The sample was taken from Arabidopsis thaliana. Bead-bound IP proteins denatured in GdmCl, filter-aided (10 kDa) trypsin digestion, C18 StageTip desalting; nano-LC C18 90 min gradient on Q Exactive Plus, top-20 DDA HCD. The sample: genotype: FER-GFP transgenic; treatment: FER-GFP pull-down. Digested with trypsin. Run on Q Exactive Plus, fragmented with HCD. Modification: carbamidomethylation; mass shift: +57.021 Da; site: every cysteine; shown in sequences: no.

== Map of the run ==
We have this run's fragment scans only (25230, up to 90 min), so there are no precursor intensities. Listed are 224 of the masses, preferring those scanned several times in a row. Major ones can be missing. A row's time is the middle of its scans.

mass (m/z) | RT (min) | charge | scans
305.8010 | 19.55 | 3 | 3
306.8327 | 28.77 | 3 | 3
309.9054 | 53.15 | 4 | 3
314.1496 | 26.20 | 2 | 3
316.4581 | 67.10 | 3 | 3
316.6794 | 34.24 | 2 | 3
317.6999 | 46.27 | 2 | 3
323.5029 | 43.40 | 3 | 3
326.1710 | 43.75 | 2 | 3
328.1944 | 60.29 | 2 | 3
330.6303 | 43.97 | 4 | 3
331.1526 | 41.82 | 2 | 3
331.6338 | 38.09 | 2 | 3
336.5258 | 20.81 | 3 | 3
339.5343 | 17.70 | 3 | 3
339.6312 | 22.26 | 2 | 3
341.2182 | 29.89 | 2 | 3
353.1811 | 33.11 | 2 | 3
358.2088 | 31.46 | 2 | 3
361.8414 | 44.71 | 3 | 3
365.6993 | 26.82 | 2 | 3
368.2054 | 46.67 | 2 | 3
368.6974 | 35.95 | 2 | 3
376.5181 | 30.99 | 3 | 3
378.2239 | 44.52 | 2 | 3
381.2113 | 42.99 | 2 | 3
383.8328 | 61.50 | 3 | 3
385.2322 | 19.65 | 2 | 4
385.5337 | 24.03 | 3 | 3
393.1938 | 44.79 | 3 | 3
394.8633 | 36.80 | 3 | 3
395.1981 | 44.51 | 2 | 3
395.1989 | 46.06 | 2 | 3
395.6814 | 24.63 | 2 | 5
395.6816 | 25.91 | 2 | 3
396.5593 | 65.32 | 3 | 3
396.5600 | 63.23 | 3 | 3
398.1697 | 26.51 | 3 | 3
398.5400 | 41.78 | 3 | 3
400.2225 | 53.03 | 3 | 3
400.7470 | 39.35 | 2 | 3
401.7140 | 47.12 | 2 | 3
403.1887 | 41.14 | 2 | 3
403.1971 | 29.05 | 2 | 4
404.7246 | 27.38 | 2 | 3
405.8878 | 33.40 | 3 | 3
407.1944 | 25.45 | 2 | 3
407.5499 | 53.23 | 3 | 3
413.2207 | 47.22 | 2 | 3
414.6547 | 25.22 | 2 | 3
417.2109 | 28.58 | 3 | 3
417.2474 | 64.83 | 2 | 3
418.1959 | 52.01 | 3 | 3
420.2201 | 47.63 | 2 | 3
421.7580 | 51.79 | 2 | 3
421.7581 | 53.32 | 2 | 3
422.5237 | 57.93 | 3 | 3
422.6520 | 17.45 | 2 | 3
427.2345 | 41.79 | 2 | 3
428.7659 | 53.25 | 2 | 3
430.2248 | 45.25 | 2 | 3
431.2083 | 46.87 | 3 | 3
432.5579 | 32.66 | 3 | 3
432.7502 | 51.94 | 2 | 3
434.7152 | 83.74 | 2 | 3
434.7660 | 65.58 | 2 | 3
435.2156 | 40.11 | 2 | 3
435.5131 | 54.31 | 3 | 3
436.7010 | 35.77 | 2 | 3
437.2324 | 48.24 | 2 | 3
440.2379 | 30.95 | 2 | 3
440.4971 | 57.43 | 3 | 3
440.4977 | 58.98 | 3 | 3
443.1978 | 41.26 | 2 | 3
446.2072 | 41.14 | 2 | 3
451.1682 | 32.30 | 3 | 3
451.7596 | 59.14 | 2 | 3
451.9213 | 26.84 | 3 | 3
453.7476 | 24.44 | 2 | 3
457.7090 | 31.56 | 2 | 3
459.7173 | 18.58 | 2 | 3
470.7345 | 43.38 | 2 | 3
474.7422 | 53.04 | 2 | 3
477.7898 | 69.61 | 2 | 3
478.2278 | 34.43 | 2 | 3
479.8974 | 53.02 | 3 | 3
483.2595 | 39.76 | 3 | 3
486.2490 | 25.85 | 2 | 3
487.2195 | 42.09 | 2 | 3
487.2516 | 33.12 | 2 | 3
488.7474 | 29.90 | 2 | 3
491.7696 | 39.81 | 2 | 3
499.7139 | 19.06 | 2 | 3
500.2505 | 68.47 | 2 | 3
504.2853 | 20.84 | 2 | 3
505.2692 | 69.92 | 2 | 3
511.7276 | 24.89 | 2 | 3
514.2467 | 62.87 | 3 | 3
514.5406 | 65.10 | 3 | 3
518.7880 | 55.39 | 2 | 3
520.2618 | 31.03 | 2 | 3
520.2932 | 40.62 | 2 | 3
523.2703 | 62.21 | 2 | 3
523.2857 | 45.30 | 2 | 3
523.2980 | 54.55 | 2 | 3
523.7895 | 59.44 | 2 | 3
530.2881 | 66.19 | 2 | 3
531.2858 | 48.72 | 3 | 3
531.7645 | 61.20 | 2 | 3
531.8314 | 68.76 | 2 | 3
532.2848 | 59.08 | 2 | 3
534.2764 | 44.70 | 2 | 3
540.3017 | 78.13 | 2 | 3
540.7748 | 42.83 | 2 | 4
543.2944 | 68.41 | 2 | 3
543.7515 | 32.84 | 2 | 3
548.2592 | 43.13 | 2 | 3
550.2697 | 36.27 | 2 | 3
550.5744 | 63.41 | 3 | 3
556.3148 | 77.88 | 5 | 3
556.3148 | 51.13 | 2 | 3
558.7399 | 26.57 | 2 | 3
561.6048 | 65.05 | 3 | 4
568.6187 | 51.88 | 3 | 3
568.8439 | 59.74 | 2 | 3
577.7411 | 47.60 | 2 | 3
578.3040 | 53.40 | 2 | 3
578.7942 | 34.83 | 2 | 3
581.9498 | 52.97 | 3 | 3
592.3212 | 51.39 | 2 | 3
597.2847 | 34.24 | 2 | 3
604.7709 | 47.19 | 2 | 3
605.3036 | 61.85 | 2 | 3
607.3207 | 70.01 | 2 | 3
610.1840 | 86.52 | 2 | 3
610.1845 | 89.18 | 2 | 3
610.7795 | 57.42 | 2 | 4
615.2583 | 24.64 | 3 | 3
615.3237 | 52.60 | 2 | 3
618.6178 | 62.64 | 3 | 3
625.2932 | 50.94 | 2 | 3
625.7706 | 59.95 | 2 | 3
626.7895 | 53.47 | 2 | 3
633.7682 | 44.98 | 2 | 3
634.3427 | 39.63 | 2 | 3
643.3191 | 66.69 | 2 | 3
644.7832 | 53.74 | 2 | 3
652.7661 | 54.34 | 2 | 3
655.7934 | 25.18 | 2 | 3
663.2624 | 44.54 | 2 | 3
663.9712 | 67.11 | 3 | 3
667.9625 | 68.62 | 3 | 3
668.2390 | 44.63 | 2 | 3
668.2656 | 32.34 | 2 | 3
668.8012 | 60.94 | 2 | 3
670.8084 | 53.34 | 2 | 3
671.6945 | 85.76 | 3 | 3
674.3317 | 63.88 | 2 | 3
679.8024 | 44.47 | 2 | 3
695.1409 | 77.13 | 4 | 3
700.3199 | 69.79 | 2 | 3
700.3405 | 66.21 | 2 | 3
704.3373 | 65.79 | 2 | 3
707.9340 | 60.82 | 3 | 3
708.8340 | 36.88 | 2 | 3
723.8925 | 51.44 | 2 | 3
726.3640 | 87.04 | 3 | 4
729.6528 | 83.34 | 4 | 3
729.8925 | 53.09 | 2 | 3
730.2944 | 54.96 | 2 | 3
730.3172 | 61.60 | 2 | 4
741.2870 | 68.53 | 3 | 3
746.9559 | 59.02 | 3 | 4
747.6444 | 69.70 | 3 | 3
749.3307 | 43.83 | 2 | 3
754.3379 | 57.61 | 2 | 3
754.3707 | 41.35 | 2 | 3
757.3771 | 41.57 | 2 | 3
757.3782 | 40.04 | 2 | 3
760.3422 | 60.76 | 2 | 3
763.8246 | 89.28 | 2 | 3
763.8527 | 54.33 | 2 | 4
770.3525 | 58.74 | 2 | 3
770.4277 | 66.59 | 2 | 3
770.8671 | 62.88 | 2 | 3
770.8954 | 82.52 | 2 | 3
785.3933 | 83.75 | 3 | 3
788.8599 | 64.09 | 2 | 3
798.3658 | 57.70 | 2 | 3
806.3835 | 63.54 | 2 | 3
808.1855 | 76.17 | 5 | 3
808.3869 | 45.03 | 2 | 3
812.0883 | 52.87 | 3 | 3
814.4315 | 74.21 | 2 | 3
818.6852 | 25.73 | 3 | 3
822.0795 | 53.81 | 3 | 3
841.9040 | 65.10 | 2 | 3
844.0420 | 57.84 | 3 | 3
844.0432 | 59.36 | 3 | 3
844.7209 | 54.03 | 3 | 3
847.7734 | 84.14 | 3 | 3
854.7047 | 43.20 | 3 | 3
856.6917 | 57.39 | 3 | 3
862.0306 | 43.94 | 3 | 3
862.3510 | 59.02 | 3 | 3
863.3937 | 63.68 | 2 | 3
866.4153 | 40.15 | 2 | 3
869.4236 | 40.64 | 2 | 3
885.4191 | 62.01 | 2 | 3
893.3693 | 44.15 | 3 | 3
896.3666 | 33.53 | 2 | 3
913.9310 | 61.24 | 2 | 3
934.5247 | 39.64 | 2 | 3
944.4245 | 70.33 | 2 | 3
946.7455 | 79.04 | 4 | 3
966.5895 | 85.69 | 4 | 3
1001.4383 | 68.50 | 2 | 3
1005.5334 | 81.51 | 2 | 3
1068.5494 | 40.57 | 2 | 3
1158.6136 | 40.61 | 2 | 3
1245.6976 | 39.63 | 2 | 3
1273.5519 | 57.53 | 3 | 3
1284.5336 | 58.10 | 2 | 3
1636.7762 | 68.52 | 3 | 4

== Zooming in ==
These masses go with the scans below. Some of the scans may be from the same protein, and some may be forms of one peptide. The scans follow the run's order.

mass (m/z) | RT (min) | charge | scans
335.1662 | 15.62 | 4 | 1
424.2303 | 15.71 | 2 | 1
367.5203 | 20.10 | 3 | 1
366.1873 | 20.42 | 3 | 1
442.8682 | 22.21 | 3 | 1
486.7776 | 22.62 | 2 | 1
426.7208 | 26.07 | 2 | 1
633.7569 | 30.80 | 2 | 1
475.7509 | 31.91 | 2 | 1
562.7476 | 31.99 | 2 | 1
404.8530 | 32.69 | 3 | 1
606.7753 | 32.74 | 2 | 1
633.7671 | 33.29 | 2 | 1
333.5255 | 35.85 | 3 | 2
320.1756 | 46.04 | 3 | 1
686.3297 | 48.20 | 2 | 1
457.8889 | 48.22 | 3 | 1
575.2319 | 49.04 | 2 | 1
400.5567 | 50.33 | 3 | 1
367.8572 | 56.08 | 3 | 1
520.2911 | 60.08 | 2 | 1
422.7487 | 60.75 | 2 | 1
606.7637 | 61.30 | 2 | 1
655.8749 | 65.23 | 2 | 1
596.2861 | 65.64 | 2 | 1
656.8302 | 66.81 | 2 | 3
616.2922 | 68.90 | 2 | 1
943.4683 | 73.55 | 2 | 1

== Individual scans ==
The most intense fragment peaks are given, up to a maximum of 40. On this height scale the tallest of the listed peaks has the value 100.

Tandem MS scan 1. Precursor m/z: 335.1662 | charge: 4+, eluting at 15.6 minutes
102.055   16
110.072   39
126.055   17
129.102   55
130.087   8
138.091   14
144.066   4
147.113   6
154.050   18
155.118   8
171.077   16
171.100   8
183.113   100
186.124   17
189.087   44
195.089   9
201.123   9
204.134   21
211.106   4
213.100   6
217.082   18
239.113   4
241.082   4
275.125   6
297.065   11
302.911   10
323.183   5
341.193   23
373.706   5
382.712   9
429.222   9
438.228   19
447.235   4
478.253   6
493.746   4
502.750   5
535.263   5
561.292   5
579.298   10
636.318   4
Sequence: EVSEEGKTHHGK, probability 99%
Ions assigned: 102.055 = a1, 110.072 = immonium H, 129.102 = y1-H2O, 130.087 = y1-NH3, 147.113 = y1, 171.100 = y3²⁺, 186.124 = y2-H2O, 201.123 = a2, 204.134 = y2, 211.106 = b2-H2O, 323.183 = y3-H2O, 341.193 = y3, 373.706 = y7-H2O²⁺, 382.712 = y7²⁺, 438.228 = y8-H2O²⁺, 447.235 = y8²⁺, 478.253 = y4, 502.750 = y9-H2O²⁺, 561.292 = y5-H2O, 579.298 = y5

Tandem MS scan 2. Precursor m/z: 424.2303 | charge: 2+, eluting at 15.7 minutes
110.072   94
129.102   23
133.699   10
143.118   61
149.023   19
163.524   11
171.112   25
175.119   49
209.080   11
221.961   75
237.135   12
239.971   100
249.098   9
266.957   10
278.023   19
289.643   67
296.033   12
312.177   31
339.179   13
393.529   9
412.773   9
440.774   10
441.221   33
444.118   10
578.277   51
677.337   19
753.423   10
Sequence: AVVHEHR, probability 98%
Ions assigned: 110.072 = immonium H, 143.118 = a2, 171.112 = b2, 175.119 = y1, 237.135 = internal VH, 289.643 = y4²⁺, 312.177 = y2, 339.179 = y5²⁺, 441.221 = y3, 578.277 = y4, 677.337 = y5

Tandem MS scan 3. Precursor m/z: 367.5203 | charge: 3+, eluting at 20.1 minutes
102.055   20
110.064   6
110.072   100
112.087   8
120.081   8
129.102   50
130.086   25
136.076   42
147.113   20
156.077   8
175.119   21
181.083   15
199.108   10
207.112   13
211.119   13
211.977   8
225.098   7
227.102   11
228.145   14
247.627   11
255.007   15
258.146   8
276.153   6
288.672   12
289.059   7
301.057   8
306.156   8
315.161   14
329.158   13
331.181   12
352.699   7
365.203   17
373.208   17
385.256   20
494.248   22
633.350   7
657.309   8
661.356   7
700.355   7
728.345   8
Sequence: ARHEYAPEK, probability 99%
Ions assigned: 102.055 = immonium E, 110.072 = immonium H, 112.087 = immonium R-NH3, 129.102 = y1-H2O, 130.086 = y1-NH3, 136.076 = immonium Y, 147.113 = y1, 199.108 = internal PE-CO, 211.119 = b2-NH3, 227.102 = internal PE, 228.145 = b2, 247.627 = b4²⁺, 258.146 = y2-H2O, 276.153 = y2, 329.158 = b5²⁺, 365.203 = b3, 373.208 = y3, 494.248 = b4, 657.309 = b5, 700.355 = a6, 728.345 = b6

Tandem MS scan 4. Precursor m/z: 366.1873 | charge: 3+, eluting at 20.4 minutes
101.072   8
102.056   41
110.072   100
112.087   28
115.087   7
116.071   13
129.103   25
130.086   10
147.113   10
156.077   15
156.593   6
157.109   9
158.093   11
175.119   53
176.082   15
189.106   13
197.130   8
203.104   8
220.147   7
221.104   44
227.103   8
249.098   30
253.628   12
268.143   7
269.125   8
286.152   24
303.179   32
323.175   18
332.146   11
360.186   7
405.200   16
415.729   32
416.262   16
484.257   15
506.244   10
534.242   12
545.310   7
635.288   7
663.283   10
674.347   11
Sequence: EHREELQR, probability 99%
Ions assigned: 101.072 = immonium Q, 102.056 = a1, 110.072 = immonium H, 112.087 = immonium R-NH3, 157.109 = y1-H2O, 158.093 = y1-NH3, 175.119 = y1, 203.104 = b3-H2O²⁺, 249.098 = b2-H2O, 286.152 = y2-NH3, 303.179 = y2, 323.175 = y7³⁺, 332.146 = b5-H2O²⁺, 360.186 = prec-H2O³⁺, 405.200 = b3-H2O, 415.729 = y6²⁺, 416.262 = y3, 484.257 = y7²⁺, 534.242 = b4-H2O, 545.310 = y4, 663.283 = b5-H2O, 674.347 = y5

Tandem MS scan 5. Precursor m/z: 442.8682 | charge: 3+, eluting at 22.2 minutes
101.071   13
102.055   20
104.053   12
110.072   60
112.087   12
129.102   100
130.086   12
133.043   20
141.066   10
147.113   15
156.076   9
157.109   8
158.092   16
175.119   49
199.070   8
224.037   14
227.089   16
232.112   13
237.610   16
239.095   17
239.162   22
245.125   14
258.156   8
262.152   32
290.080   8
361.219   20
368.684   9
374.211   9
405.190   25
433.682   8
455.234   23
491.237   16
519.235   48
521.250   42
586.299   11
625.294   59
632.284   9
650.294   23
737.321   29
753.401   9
Sequence: RTM(ox)NASECVSR, probability 99%
Ions assigned: 102.055 = immonium E, 104.053 = immonium M, 112.087 = immonium R-NH3, 133.043 = immonium C(cam), 157.109 = y1-H2O, 158.092 = y1-NH3, 175.119 = y1, 245.125 = y2-NH3, 258.156 = b2, 262.152 = y2, 361.219 = y3, 405.190 = b3, 455.234 = b4-CH4SO, 491.237 = a4, 519.235 = b4, 521.250 = y4, 632.284 = y5-H2O, 650.294 = y5, 737.321 = y6

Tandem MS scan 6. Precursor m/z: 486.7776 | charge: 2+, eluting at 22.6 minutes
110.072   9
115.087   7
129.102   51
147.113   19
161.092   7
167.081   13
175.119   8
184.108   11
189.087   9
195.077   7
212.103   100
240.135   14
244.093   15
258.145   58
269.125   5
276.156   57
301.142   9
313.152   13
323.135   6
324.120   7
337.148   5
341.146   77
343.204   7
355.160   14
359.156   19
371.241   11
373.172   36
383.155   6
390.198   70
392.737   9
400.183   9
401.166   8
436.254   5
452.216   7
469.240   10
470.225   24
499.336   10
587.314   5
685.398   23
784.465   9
Sequence: TSVGEKPVR, probability 90%
Ions assigned: 161.092 = a2, 175.119 = y1, 189.087 = b2, 343.204 = y6²⁺, 371.241 = y3, 392.737 = y7²⁺, 436.254 = y8²⁺, 499.336 = y4, 685.398 = y6, 784.465 = y7

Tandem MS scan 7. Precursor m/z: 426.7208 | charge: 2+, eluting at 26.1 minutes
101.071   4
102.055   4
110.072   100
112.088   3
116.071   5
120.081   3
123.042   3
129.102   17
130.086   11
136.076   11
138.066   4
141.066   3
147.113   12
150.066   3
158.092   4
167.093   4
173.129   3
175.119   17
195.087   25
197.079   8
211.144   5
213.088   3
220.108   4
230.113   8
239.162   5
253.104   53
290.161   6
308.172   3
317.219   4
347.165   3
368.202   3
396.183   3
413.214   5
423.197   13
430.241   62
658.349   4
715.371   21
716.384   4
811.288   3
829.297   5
Sequence: HGIDPTGR, probability 99%
Ions assigned: 110.072 = immonium H, 112.088 = immonium R-NH3, 158.092 = y1-NH3, 167.093 = a2, 175.119 = y1, 195.087 = b2, 213.088 = internal DP, 290.161 = b3-H2O, 308.172 = b3, 413.214 = y4-NH3, 423.197 = b4, 430.241 = y4, 658.349 = y6, 715.371 = y7

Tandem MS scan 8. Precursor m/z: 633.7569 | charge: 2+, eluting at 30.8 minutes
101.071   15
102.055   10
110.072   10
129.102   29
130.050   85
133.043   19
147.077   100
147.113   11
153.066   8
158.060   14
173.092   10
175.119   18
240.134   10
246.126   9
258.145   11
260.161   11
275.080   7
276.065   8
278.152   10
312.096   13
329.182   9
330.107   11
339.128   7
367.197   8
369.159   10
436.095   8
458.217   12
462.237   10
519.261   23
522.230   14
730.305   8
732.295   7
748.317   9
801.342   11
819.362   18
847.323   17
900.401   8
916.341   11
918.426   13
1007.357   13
Sequence: KEAENCDCLQ, probability 99%
Ions assigned: 101.071 = immonium Q, 102.055 = immonium E, 130.050 = y1-NH3, 133.043 = immonium C(cam), 147.077 = y1, 240.134 = b2-H2O, 258.145 = b2, 260.161 = y2, 275.080 = internal NC, 276.065 = internal CD, 329.182 = b3, 436.095 = internal CDC, 732.295 = b6, 847.323 = b7, 1007.357 = b8

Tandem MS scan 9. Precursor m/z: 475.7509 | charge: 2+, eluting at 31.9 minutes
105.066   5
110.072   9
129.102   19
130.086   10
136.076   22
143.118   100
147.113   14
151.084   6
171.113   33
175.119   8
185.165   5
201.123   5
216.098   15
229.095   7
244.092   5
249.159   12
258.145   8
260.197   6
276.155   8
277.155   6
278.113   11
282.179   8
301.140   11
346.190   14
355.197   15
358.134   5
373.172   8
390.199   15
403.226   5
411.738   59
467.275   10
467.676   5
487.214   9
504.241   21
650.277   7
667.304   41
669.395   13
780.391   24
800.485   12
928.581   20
Sequence: AVIYNNEK, probability 99%
Ions assigned: 129.102 = y1-H2O, 130.086 = y1-NH3, 136.076 = immonium Y, 143.118 = a2, 147.113 = y1, 171.113 = b2, 216.098 = internal NE-CO, 229.095 = internal NN, 244.092 = internal NE, 249.159 = internal IY-CO, 258.145 = y2-H2O, 276.155 = y2, 277.155 = internal IY, 278.113 = internal YN, 358.134 = internal NNE, 373.172 = y3-NH3, 390.199 = y3, 487.214 = y4-NH3, 504.241 = y4, 650.277 = y5-NH3, 667.304 = y5, 780.391 = y6

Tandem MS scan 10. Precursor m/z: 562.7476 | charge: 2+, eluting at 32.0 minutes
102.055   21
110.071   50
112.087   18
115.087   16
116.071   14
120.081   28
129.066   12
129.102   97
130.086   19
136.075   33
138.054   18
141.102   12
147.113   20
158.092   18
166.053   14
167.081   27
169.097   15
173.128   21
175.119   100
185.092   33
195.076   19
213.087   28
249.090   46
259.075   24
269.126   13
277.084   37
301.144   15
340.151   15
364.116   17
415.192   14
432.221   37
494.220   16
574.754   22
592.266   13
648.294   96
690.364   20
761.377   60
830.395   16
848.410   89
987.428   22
Sequence: M(ox)ESLSEQER, probability 99%
Ions assigned: 102.055 = immonium E, 112.087 = immonium R-NH3, 158.092 = y1-NH3, 175.119 = y1, 213.087 = b2-CH4SO, 249.090 = a2, 259.075 = b2-H2O, 277.084 = b2, 364.116 = b3, 415.192 = y3-NH3, 432.221 = y3, 648.294 = y5, 761.377 = y6, 830.395 = y7-H2O, 848.410 = y7

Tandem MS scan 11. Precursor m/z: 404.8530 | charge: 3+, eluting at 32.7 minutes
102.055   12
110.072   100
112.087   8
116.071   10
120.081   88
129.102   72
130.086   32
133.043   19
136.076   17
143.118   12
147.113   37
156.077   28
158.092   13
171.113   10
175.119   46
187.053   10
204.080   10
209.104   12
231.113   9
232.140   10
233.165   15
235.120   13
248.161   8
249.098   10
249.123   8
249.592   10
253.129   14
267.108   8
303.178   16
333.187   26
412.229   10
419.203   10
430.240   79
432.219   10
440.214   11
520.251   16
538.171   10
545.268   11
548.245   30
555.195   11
Against scan 7, this peptide measures about 360.11 Da heavier. The peaks in common include that scan's y1 and y4. Shifted by that mass: that scan's b2 to 555.195 (b5 here).
Sequence: CAEHGIDPTGR, probability 99%
Ions assigned: 102.055 = immonium E, 110.072 = immonium H, 112.087 = immonium R-NH3, 133.043 = a1, 158.092 = y1-NH3, 175.119 = y1, 204.080 = a2, 232.140 = y2, 249.592 = b4²⁺, 333.187 = y3, 412.229 = y4-H2O, 430.240 = y4, 545.268 = y5, 555.195 = b5

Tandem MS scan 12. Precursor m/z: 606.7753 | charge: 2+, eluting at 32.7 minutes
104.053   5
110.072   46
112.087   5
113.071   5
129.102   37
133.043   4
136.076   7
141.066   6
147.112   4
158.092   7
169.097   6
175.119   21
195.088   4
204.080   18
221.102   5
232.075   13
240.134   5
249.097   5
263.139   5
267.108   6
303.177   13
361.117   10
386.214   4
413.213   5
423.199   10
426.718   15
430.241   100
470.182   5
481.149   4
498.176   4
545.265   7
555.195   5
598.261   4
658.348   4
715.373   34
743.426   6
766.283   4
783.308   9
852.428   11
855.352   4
Same neutral mass as scan 11, at another charge and at about the same time. The peaks in common include that scan's b5, y1, y4 and y5.
Sequence: CAEHGIDPTGR, probability 99%
Ions assigned: 110.072 = immonium H, 112.087 = immonium R-NH3, 133.043 = a1, 158.092 = y1-NH3, 175.119 = y1, 195.088 = internal HG, 204.080 = a2, 232.075 = b2, 249.097 = internal EH-H2O, 267.108 = internal EH, 361.117 = b3, 413.213 = y4-NH3, 423.199 = internal HGID, 426.718 = y8²⁺, 430.241 = y4, 470.182 = a4, 498.176 = b4, 545.265 = y5, 555.195 = b5, 598.261 = prec-NH3²⁺, 658.348 = y6, 715.373 = y7, 783.308 = b7, 852.428 = y8

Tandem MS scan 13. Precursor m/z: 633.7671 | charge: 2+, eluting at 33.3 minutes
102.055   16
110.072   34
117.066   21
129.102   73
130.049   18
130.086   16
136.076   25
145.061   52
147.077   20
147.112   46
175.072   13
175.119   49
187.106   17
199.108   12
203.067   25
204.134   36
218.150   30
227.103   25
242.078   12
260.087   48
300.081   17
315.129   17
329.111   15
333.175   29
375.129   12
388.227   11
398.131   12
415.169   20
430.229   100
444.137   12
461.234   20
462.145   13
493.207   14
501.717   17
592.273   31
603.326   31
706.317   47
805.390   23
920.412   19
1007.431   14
Sequence: SGDSDVNMQDAK, probability 99%
Ions assigned: 117.066 = a2, 129.102 = y1-H2O, 130.086 = y1-NH3, 145.061 = b2, 147.112 = y1, 175.072 = internal DS-CO, 203.067 = internal DS, 218.150 = y2, 242.078 = b3-H2O, 260.087 = b3, 315.129 = internal QDA, 329.111 = b4-H2O, 333.175 = y3, 375.129 = internal MQD, 444.137 = b5-H2O, 461.234 = y4, 462.145 = b5, 592.273 = y5, 706.317 = y6, 805.390 = y7, 920.412 = y8

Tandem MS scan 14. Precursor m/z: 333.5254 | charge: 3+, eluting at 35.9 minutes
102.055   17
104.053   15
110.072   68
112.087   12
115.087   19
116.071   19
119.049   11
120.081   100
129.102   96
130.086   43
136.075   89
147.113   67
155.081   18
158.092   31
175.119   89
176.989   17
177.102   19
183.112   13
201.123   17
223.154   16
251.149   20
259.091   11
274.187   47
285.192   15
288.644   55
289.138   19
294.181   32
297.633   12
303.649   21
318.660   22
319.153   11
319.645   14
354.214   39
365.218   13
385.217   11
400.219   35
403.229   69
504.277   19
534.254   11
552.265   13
Sequence: KVGDPVEVR, probability 99%
Ions assigned: 102.055 = immonium E, 112.087 = immonium R-NH3, 158.092 = y1-NH3, 175.119 = y1, 274.187 = y2, 285.192 = b3, 385.217 = y3-H2O, 400.219 = b4, 403.229 = y3

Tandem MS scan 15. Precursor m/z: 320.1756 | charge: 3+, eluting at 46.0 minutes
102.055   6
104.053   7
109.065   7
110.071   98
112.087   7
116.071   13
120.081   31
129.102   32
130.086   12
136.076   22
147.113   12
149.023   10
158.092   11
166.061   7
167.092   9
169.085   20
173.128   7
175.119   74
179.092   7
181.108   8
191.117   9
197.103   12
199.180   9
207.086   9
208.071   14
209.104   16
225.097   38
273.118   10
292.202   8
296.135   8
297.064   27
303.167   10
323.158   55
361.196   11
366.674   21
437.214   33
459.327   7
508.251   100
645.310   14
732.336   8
Sequence: ILSHAFDR, probability 99%
Ions assigned: 110.071 = immonium H, 112.087 = immonium R-NH3, 120.081 = immonium F, 158.092 = y1-NH3, 175.119 = y1, 181.108 = internal HA-CO, 197.103 = internal SH-CO, 199.180 = a2, 207.086 = internal SH-H2O, 209.104 = internal HA, 225.097 = internal SH, 273.118 = y2-NH3, 296.135 = internal SHA, 323.158 = y5²⁺, 366.674 = y6²⁺, 437.214 = y3, 508.251 = y4, 645.310 = y5, 732.336 = y6

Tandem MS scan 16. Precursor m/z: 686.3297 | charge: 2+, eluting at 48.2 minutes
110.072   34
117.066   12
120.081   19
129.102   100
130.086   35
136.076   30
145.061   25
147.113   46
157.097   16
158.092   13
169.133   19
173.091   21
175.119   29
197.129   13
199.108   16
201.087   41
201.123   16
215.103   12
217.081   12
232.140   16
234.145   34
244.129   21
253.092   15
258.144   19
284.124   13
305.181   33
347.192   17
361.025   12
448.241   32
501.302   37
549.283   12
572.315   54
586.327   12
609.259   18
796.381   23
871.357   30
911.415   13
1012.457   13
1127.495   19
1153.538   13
Sequence: VEDHQFDPVASK, probability 85%
Ions assigned: 110.072 = immonium H, 120.081 = immonium F, 129.102 = y1-H2O, 130.086 = y1-NH3, 147.113 = y1, 201.123 = a2, 234.145 = y2, 258.144 = internal VAS, 305.181 = y3, 501.302 = y5, 609.259 = b5, 871.357 = b7

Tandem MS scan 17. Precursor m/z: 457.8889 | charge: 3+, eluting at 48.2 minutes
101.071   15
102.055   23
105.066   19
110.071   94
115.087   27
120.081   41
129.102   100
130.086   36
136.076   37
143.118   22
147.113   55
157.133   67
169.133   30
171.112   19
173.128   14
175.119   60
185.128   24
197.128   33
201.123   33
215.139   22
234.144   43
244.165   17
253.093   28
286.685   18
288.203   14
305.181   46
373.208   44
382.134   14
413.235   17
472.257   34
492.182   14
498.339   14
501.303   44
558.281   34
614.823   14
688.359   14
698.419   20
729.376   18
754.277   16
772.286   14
Same neutral mass as scan 16, at another charge and at about the same time. Shared peaks include scan 16's y1, y2, y3 and y5.
Sequence: VEDHQFDPVASK, probability 85%
Ions assigned: 101.071 = immonium Q, 102.055 = immonium E, 110.071 = immonium H, 120.081 = immonium F, 129.102 = y1-H2O, 130.086 = y1-NH3, 147.113 = y1, 201.123 = a2, 234.144 = y2, 305.181 = y3, 382.134 = internal EDH, 501.303 = y5

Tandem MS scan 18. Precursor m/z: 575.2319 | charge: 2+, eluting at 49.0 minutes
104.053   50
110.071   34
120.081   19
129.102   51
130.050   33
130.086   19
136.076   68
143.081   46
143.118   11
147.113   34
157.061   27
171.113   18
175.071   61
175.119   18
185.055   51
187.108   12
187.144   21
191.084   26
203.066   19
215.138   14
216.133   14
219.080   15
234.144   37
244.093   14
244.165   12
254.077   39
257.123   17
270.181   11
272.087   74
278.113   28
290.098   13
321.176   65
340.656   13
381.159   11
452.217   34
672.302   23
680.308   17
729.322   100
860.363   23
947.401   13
Sequence: DSSMGGYMSSK, probability 99%
Ions assigned: 104.053 = immonium M, 129.102 = y1-H2O, 130.086 = y1-NH3, 136.076 = immonium Y, 147.113 = y1, 175.071 = a2, 185.055 = b2-H2O, 191.084 = internal SM-CO, 203.066 = b2, 216.133 = y2-H2O, 219.080 = internal SM, 234.144 = y2, 272.087 = b3-H2O, 278.113 = internal GGY, 290.098 = b3, 321.176 = y3, 452.217 = y4, 672.302 = y6, 729.322 = y7, 860.363 = y8, 947.401 = y9

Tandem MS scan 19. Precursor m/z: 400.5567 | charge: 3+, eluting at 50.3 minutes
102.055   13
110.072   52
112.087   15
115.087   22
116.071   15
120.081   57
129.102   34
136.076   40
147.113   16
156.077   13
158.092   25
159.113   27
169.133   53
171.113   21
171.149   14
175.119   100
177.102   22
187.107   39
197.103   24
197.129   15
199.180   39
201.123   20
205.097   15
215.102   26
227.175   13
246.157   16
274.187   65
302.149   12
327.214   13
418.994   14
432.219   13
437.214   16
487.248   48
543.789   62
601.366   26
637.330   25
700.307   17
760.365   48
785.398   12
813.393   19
Sequence: ILGRPMEEVR, probability 99%
Ions assigned: 102.055 = immonium E, 112.087 = immonium R-NH3, 158.092 = y1-NH3, 175.119 = y1, 199.180 = a2, 227.175 = b2, 274.187 = y2, 327.214 = internal LGR, 487.248 = y8²⁺, 543.789 = y9²⁺, 760.365 = y6

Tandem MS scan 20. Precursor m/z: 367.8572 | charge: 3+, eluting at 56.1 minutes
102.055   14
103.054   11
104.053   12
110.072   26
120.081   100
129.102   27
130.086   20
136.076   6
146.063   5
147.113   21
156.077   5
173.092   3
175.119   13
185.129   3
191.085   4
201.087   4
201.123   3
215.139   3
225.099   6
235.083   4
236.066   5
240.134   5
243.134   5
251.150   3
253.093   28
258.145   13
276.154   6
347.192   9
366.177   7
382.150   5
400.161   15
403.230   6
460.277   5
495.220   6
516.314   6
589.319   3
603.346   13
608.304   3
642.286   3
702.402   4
Sequence: FDHIELAEK, probability 99%
Ions assigned: 102.055 = immonium E, 110.072 = immonium H, 120.081 = immonium F, 129.102 = y1-H2O, 130.086 = y1-NH3, 147.113 = y1, 173.092 = internal AE-CO, 185.129 = internal LA, 201.087 = internal AE, 215.139 = internal IE-CO, 225.099 = internal DH-CO, 243.134 = internal IE, 251.150 = internal HI, 253.093 = internal DH, 258.145 = y2-H2O, 276.154 = y2, 347.192 = y3, 366.177 = internal DHI, 382.150 = b3-H2O, 400.161 = b3, 460.277 = y4, 495.220 = internal DHIE, 589.319 = y5, 642.286 = b5, 702.402 = y6

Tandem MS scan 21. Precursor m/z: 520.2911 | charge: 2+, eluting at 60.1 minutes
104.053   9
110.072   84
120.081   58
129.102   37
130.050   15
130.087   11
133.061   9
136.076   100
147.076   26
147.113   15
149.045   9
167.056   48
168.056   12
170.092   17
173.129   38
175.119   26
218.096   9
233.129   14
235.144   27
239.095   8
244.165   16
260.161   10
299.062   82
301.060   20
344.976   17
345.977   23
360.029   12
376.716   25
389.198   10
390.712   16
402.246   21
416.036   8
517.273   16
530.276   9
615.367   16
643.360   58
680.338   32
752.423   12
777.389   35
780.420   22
Sequence: MREILHIQ, probability 98%
Ions assigned: 104.053 = immonium M, 110.072 = immonium H, 130.050 = y1-NH3, 147.076 = y1, 260.161 = y2, 376.716 = y6²⁺, 389.198 = a3, 390.712 = b6²⁺, 530.276 = b4, 615.367 = a5, 643.360 = b5, 752.423 = y6, 780.420 = b6

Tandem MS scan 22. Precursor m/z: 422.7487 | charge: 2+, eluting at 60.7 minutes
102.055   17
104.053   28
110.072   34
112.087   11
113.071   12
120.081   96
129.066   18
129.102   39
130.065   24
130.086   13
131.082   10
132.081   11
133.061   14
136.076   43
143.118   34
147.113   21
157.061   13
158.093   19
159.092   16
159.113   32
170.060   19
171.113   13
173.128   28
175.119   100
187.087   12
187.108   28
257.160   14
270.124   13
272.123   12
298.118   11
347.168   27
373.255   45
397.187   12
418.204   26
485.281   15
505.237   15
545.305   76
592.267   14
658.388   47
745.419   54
Sequence: VSIGDVVR, probability 99%
Ions assigned: 112.087 = immonium R-NH3, 158.093 = y1-NH3, 159.113 = a2, 175.119 = y1, 187.108 = b2, 257.160 = y2-NH3, 272.123 = internal GDV, 373.255 = y3, 545.305 = y5, 658.388 = y6, 745.419 = y7

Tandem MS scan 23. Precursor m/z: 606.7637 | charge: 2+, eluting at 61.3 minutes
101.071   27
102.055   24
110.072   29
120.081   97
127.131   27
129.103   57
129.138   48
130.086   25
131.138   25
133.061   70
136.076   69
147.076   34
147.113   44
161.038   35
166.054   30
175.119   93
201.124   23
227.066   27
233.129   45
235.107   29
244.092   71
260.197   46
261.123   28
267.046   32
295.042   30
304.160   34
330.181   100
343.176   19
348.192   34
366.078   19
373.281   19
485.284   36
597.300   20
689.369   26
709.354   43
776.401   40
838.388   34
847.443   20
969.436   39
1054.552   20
Sequence: DQMEYIEER, probability 50%; or DQMEYLEER, probability 50%
The I/L forms fit the peaks equally well.
Ions assigned, taking the likeliest candidate: 101.071 = immonium Q, 102.055 = immonium E, 136.076 = immonium Y, 175.119 = y1, 227.066 = b2-NH3, 244.092 = b2, 304.160 = y2, 709.354 = y5, 838.388 = y6, 969.436 = y7

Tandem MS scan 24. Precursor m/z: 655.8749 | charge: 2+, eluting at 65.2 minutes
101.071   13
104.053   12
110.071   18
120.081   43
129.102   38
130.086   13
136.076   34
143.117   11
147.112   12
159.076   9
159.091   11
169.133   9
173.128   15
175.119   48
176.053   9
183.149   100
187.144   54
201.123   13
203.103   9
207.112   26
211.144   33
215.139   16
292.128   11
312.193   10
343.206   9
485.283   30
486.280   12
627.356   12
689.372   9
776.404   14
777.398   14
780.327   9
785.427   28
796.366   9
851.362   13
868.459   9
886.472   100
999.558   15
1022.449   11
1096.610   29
Sequence: TIPITGTGINPAR, probability 99%
Ions assigned: 175.119 = y1, 187.144 = a2, 215.139 = b2, 312.193 = b3, 343.206 = y3, 627.356 = y6, 785.427 = y8, 868.459 = y9-H2O, 886.472 = y9, 999.558 = y10, 1096.610 = y11

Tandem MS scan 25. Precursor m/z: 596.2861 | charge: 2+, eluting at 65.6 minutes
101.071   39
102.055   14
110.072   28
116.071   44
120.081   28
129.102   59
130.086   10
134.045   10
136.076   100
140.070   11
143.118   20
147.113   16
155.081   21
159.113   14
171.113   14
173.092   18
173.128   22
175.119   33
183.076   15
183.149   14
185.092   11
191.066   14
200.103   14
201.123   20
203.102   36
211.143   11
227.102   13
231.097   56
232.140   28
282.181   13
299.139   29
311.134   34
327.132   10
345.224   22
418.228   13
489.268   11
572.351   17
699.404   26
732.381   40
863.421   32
Sequence: EAQMCNILGR, probability 99%
Ions assigned: 101.071 = immonium Q, 102.055 = a1, 173.092 = a2, 175.119 = y1, 183.076 = b2-H2O, 232.140 = y2, 311.134 = b3-H2O, 345.224 = y3, 572.351 = y5, 732.381 = y6, 863.421 = y7

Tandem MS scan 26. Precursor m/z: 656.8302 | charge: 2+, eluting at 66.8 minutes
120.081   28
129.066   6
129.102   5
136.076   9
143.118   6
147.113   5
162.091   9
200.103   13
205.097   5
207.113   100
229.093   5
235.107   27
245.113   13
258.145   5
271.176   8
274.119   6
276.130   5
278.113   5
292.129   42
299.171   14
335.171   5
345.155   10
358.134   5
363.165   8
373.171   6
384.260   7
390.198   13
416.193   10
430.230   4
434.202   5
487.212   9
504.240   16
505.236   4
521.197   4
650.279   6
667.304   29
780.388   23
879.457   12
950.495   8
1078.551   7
Compared with scan 9, the neutral mass is about 362.16 Da heavier. Recurring here: scan 9's y1, y3, y4, y5 and y6.
Sequence: SFGAAVIYNNEK, probability 99%
Ions assigned: 120.081 = immonium F, 129.066 = internal GA, 129.102 = y1-H2O, 136.076 = immonium Y, 147.113 = y1, 200.103 = internal GAA, 205.097 = internal FG, 207.113 = a2, 229.093 = internal NN, 235.107 = b2, 258.145 = y2-H2O, 274.119 = b3-H2O, 278.113 = internal YN, 292.129 = b3, 299.171 = internal GAAV, 335.171 = a4, 345.155 = b4-H2O, 358.134 = internal NNE, 363.165 = b4, 373.171 = y3-NH3, 390.198 = y3, 416.193 = b5-H2O, 434.202 = b5, 487.212 = y4-NH3, 504.240 = y4, 505.236 = internal IYNN, 521.197 = internal YNNE, 650.279 = y5-NH3, 667.304 = y5, 780.388 = y6, 879.457 = y7, 950.495 = y8, 1078.551 = y10

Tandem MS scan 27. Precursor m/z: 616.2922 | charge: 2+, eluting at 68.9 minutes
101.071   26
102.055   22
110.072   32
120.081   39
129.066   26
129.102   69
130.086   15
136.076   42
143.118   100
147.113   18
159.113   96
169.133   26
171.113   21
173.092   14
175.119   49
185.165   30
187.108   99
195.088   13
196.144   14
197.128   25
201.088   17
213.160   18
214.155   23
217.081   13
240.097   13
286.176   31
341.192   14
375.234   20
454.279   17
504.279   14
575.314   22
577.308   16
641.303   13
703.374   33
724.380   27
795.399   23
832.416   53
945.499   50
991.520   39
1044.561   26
Sequence: unidentified

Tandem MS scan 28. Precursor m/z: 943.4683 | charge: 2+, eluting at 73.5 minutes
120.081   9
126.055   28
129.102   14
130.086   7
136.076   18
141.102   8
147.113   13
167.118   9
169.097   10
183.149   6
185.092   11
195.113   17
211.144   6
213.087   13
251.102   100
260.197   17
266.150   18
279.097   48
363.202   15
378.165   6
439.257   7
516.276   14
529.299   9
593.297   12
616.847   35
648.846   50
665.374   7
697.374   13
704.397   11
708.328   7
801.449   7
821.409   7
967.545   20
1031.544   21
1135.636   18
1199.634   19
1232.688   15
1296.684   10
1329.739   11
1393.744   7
Sequence: DYVDPPPAPLLDM(ox)GELK, probability 99%
Ions assigned: 129.102 = y1-H2O, 130.086 = y1-NH3, 136.076 = immonium Y, 141.102 = internal PA-CO, 147.113 = y1, 167.118 = internal PP-CO, 169.097 = internal PA, 183.149 = internal PL-CO, 185.092 = internal DP-CO, 195.113 = internal PP, 211.144 = internal PL, 213.087 = internal DP, 251.102 = a2, 260.197 = y2, 266.150 = internal PPA, 279.097 = b2, 363.202 = internal PPPA, 378.165 = b3, 439.257 = internal PLLD, 516.276 = y9²⁺, 529.299 = y5-CH4SO, 593.297 = y5, 616.847 = y12-CH4SO²⁺, 648.846 = y12²⁺, 665.374 = y13-CH4SO²⁺, 697.374 = y13²⁺, 708.328 = y6, 821.409 = y7, 967.545 = y9-CH4SO, 1031.544 = y9, 1135.636 = y11-CH4SO, 1199.634 = y11, 1232.688 = y12-CH4SO, 1296.684 = y12, 1329.739 = y13-CH4SO, 1393.744 = y13

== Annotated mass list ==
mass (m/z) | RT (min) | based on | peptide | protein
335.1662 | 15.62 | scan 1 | EVSEEGKTHHGK | PIP2-7
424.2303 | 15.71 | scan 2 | AVVHEHR | chorismate mutase (A0A7G2FDR8)
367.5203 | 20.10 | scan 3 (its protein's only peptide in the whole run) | ARHEYAPEK | HMGS (rests on one peptide)
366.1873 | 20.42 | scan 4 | EHREELQR | chorismate mutase (A0A7G2FDR8)
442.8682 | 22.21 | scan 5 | RTM(ox)NASECVSR | HSP70-15 (or a close relative)
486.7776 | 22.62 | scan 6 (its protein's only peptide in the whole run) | TSVGEKPVR | MDH2 (rests on one peptide)
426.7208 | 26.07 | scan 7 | HGIDPTGR | TUBB3 (or a close relative)
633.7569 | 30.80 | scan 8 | KEAENCDCLQ | TUBB3 (or a close relative)
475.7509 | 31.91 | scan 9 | AVIYNNEK | PIP2-7 (or a close relative)
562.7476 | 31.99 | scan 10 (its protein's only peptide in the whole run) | M(ox)ESLSEQER | PMRT15 (rests on one peptide)
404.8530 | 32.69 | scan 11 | CAEHGIDPTGR | TUBB3
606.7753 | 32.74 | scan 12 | CAEHGIDPTGR | TUBB3
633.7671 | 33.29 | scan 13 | SGDSDVNMQDAK | HSP70-15
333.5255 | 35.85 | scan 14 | KVGDPVEVR | HSP70-15 (or a close relative)
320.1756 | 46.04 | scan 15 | ILSHAFDR | HSP70-15 (or a close relative)
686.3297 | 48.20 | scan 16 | VEDHQFDPVASK | GSTF2
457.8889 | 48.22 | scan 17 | VEDHQFDPVASK | GSTF2
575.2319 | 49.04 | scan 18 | DSSMGGYMSSK | HSP90-3
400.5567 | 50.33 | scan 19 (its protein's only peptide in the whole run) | ILGRPMEEVR | CPK3 (rests on one peptide)
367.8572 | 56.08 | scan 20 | FDHIELAEK | HSP70-15 (or a close relative)
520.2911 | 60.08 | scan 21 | MREILHIQ | TUBB3 (or a close relative)
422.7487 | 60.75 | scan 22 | VSIGDVVR | chorismate mutase (A0A7G2FDR8)
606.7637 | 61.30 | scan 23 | DQMEYIEER (I or L uncertain) | HSP90-3 (or a close relative)
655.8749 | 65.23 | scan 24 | TIPITGTGINPAR | PIP2-7 (or a close relative)
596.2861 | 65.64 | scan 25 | EAQMCNILGR | chorismate mutase (A0A7G2FDR8)
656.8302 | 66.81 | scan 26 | SFGAAVIYNNEK | PIP2-7 (or a close relative)
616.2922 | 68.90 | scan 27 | not assigned | -
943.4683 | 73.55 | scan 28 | DYVDPPPAPLLDM(ox)GELK | PIP2-7

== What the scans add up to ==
- Scans 1, 9, 24, 26 and 28: 5 peptides of Aquaporin PIP2-7 (PIP2-7, P93004). These scans cover residues 4-32 and 212-236 of its 280 residues. 3 of the peptides could also come from a close relative.
- Scans 2, 4, 22 and 25: 4 peptides of chorismate mutase (AT9943_LOCUS18837, A0A7G2FDR8). These scans cover residues 458-477 and 591-600 of its 1133 residues.
- Scans 5, 13, 14, 15 and 20: 5 peptides of Heat shock 70 kDa protein 15 (HSP70-15, F4HQD4). These scans cover residues 220-227, 361-371, 533-544, 685-693 and 725-733 of its 831 residues. 4 of the peptides could also come from a close relative.
- Scans 7, 8, 11, 12 and 21: 4 peptides of Tubulin beta-3 chain (TUBB3, Q9ASR0). These scans cover residues 1-8, 25-35 and 122-131 of its 450 residues. 3 of the peptides could also come from a close relative.
- Scans 18 and 23: 2 peptides of Heat shock protein 90-3 (HSP90-3, P51818). These scans cover residues 181-189 and 592-602 of its 699 residues. 1 of the peptides could also come from a close relative.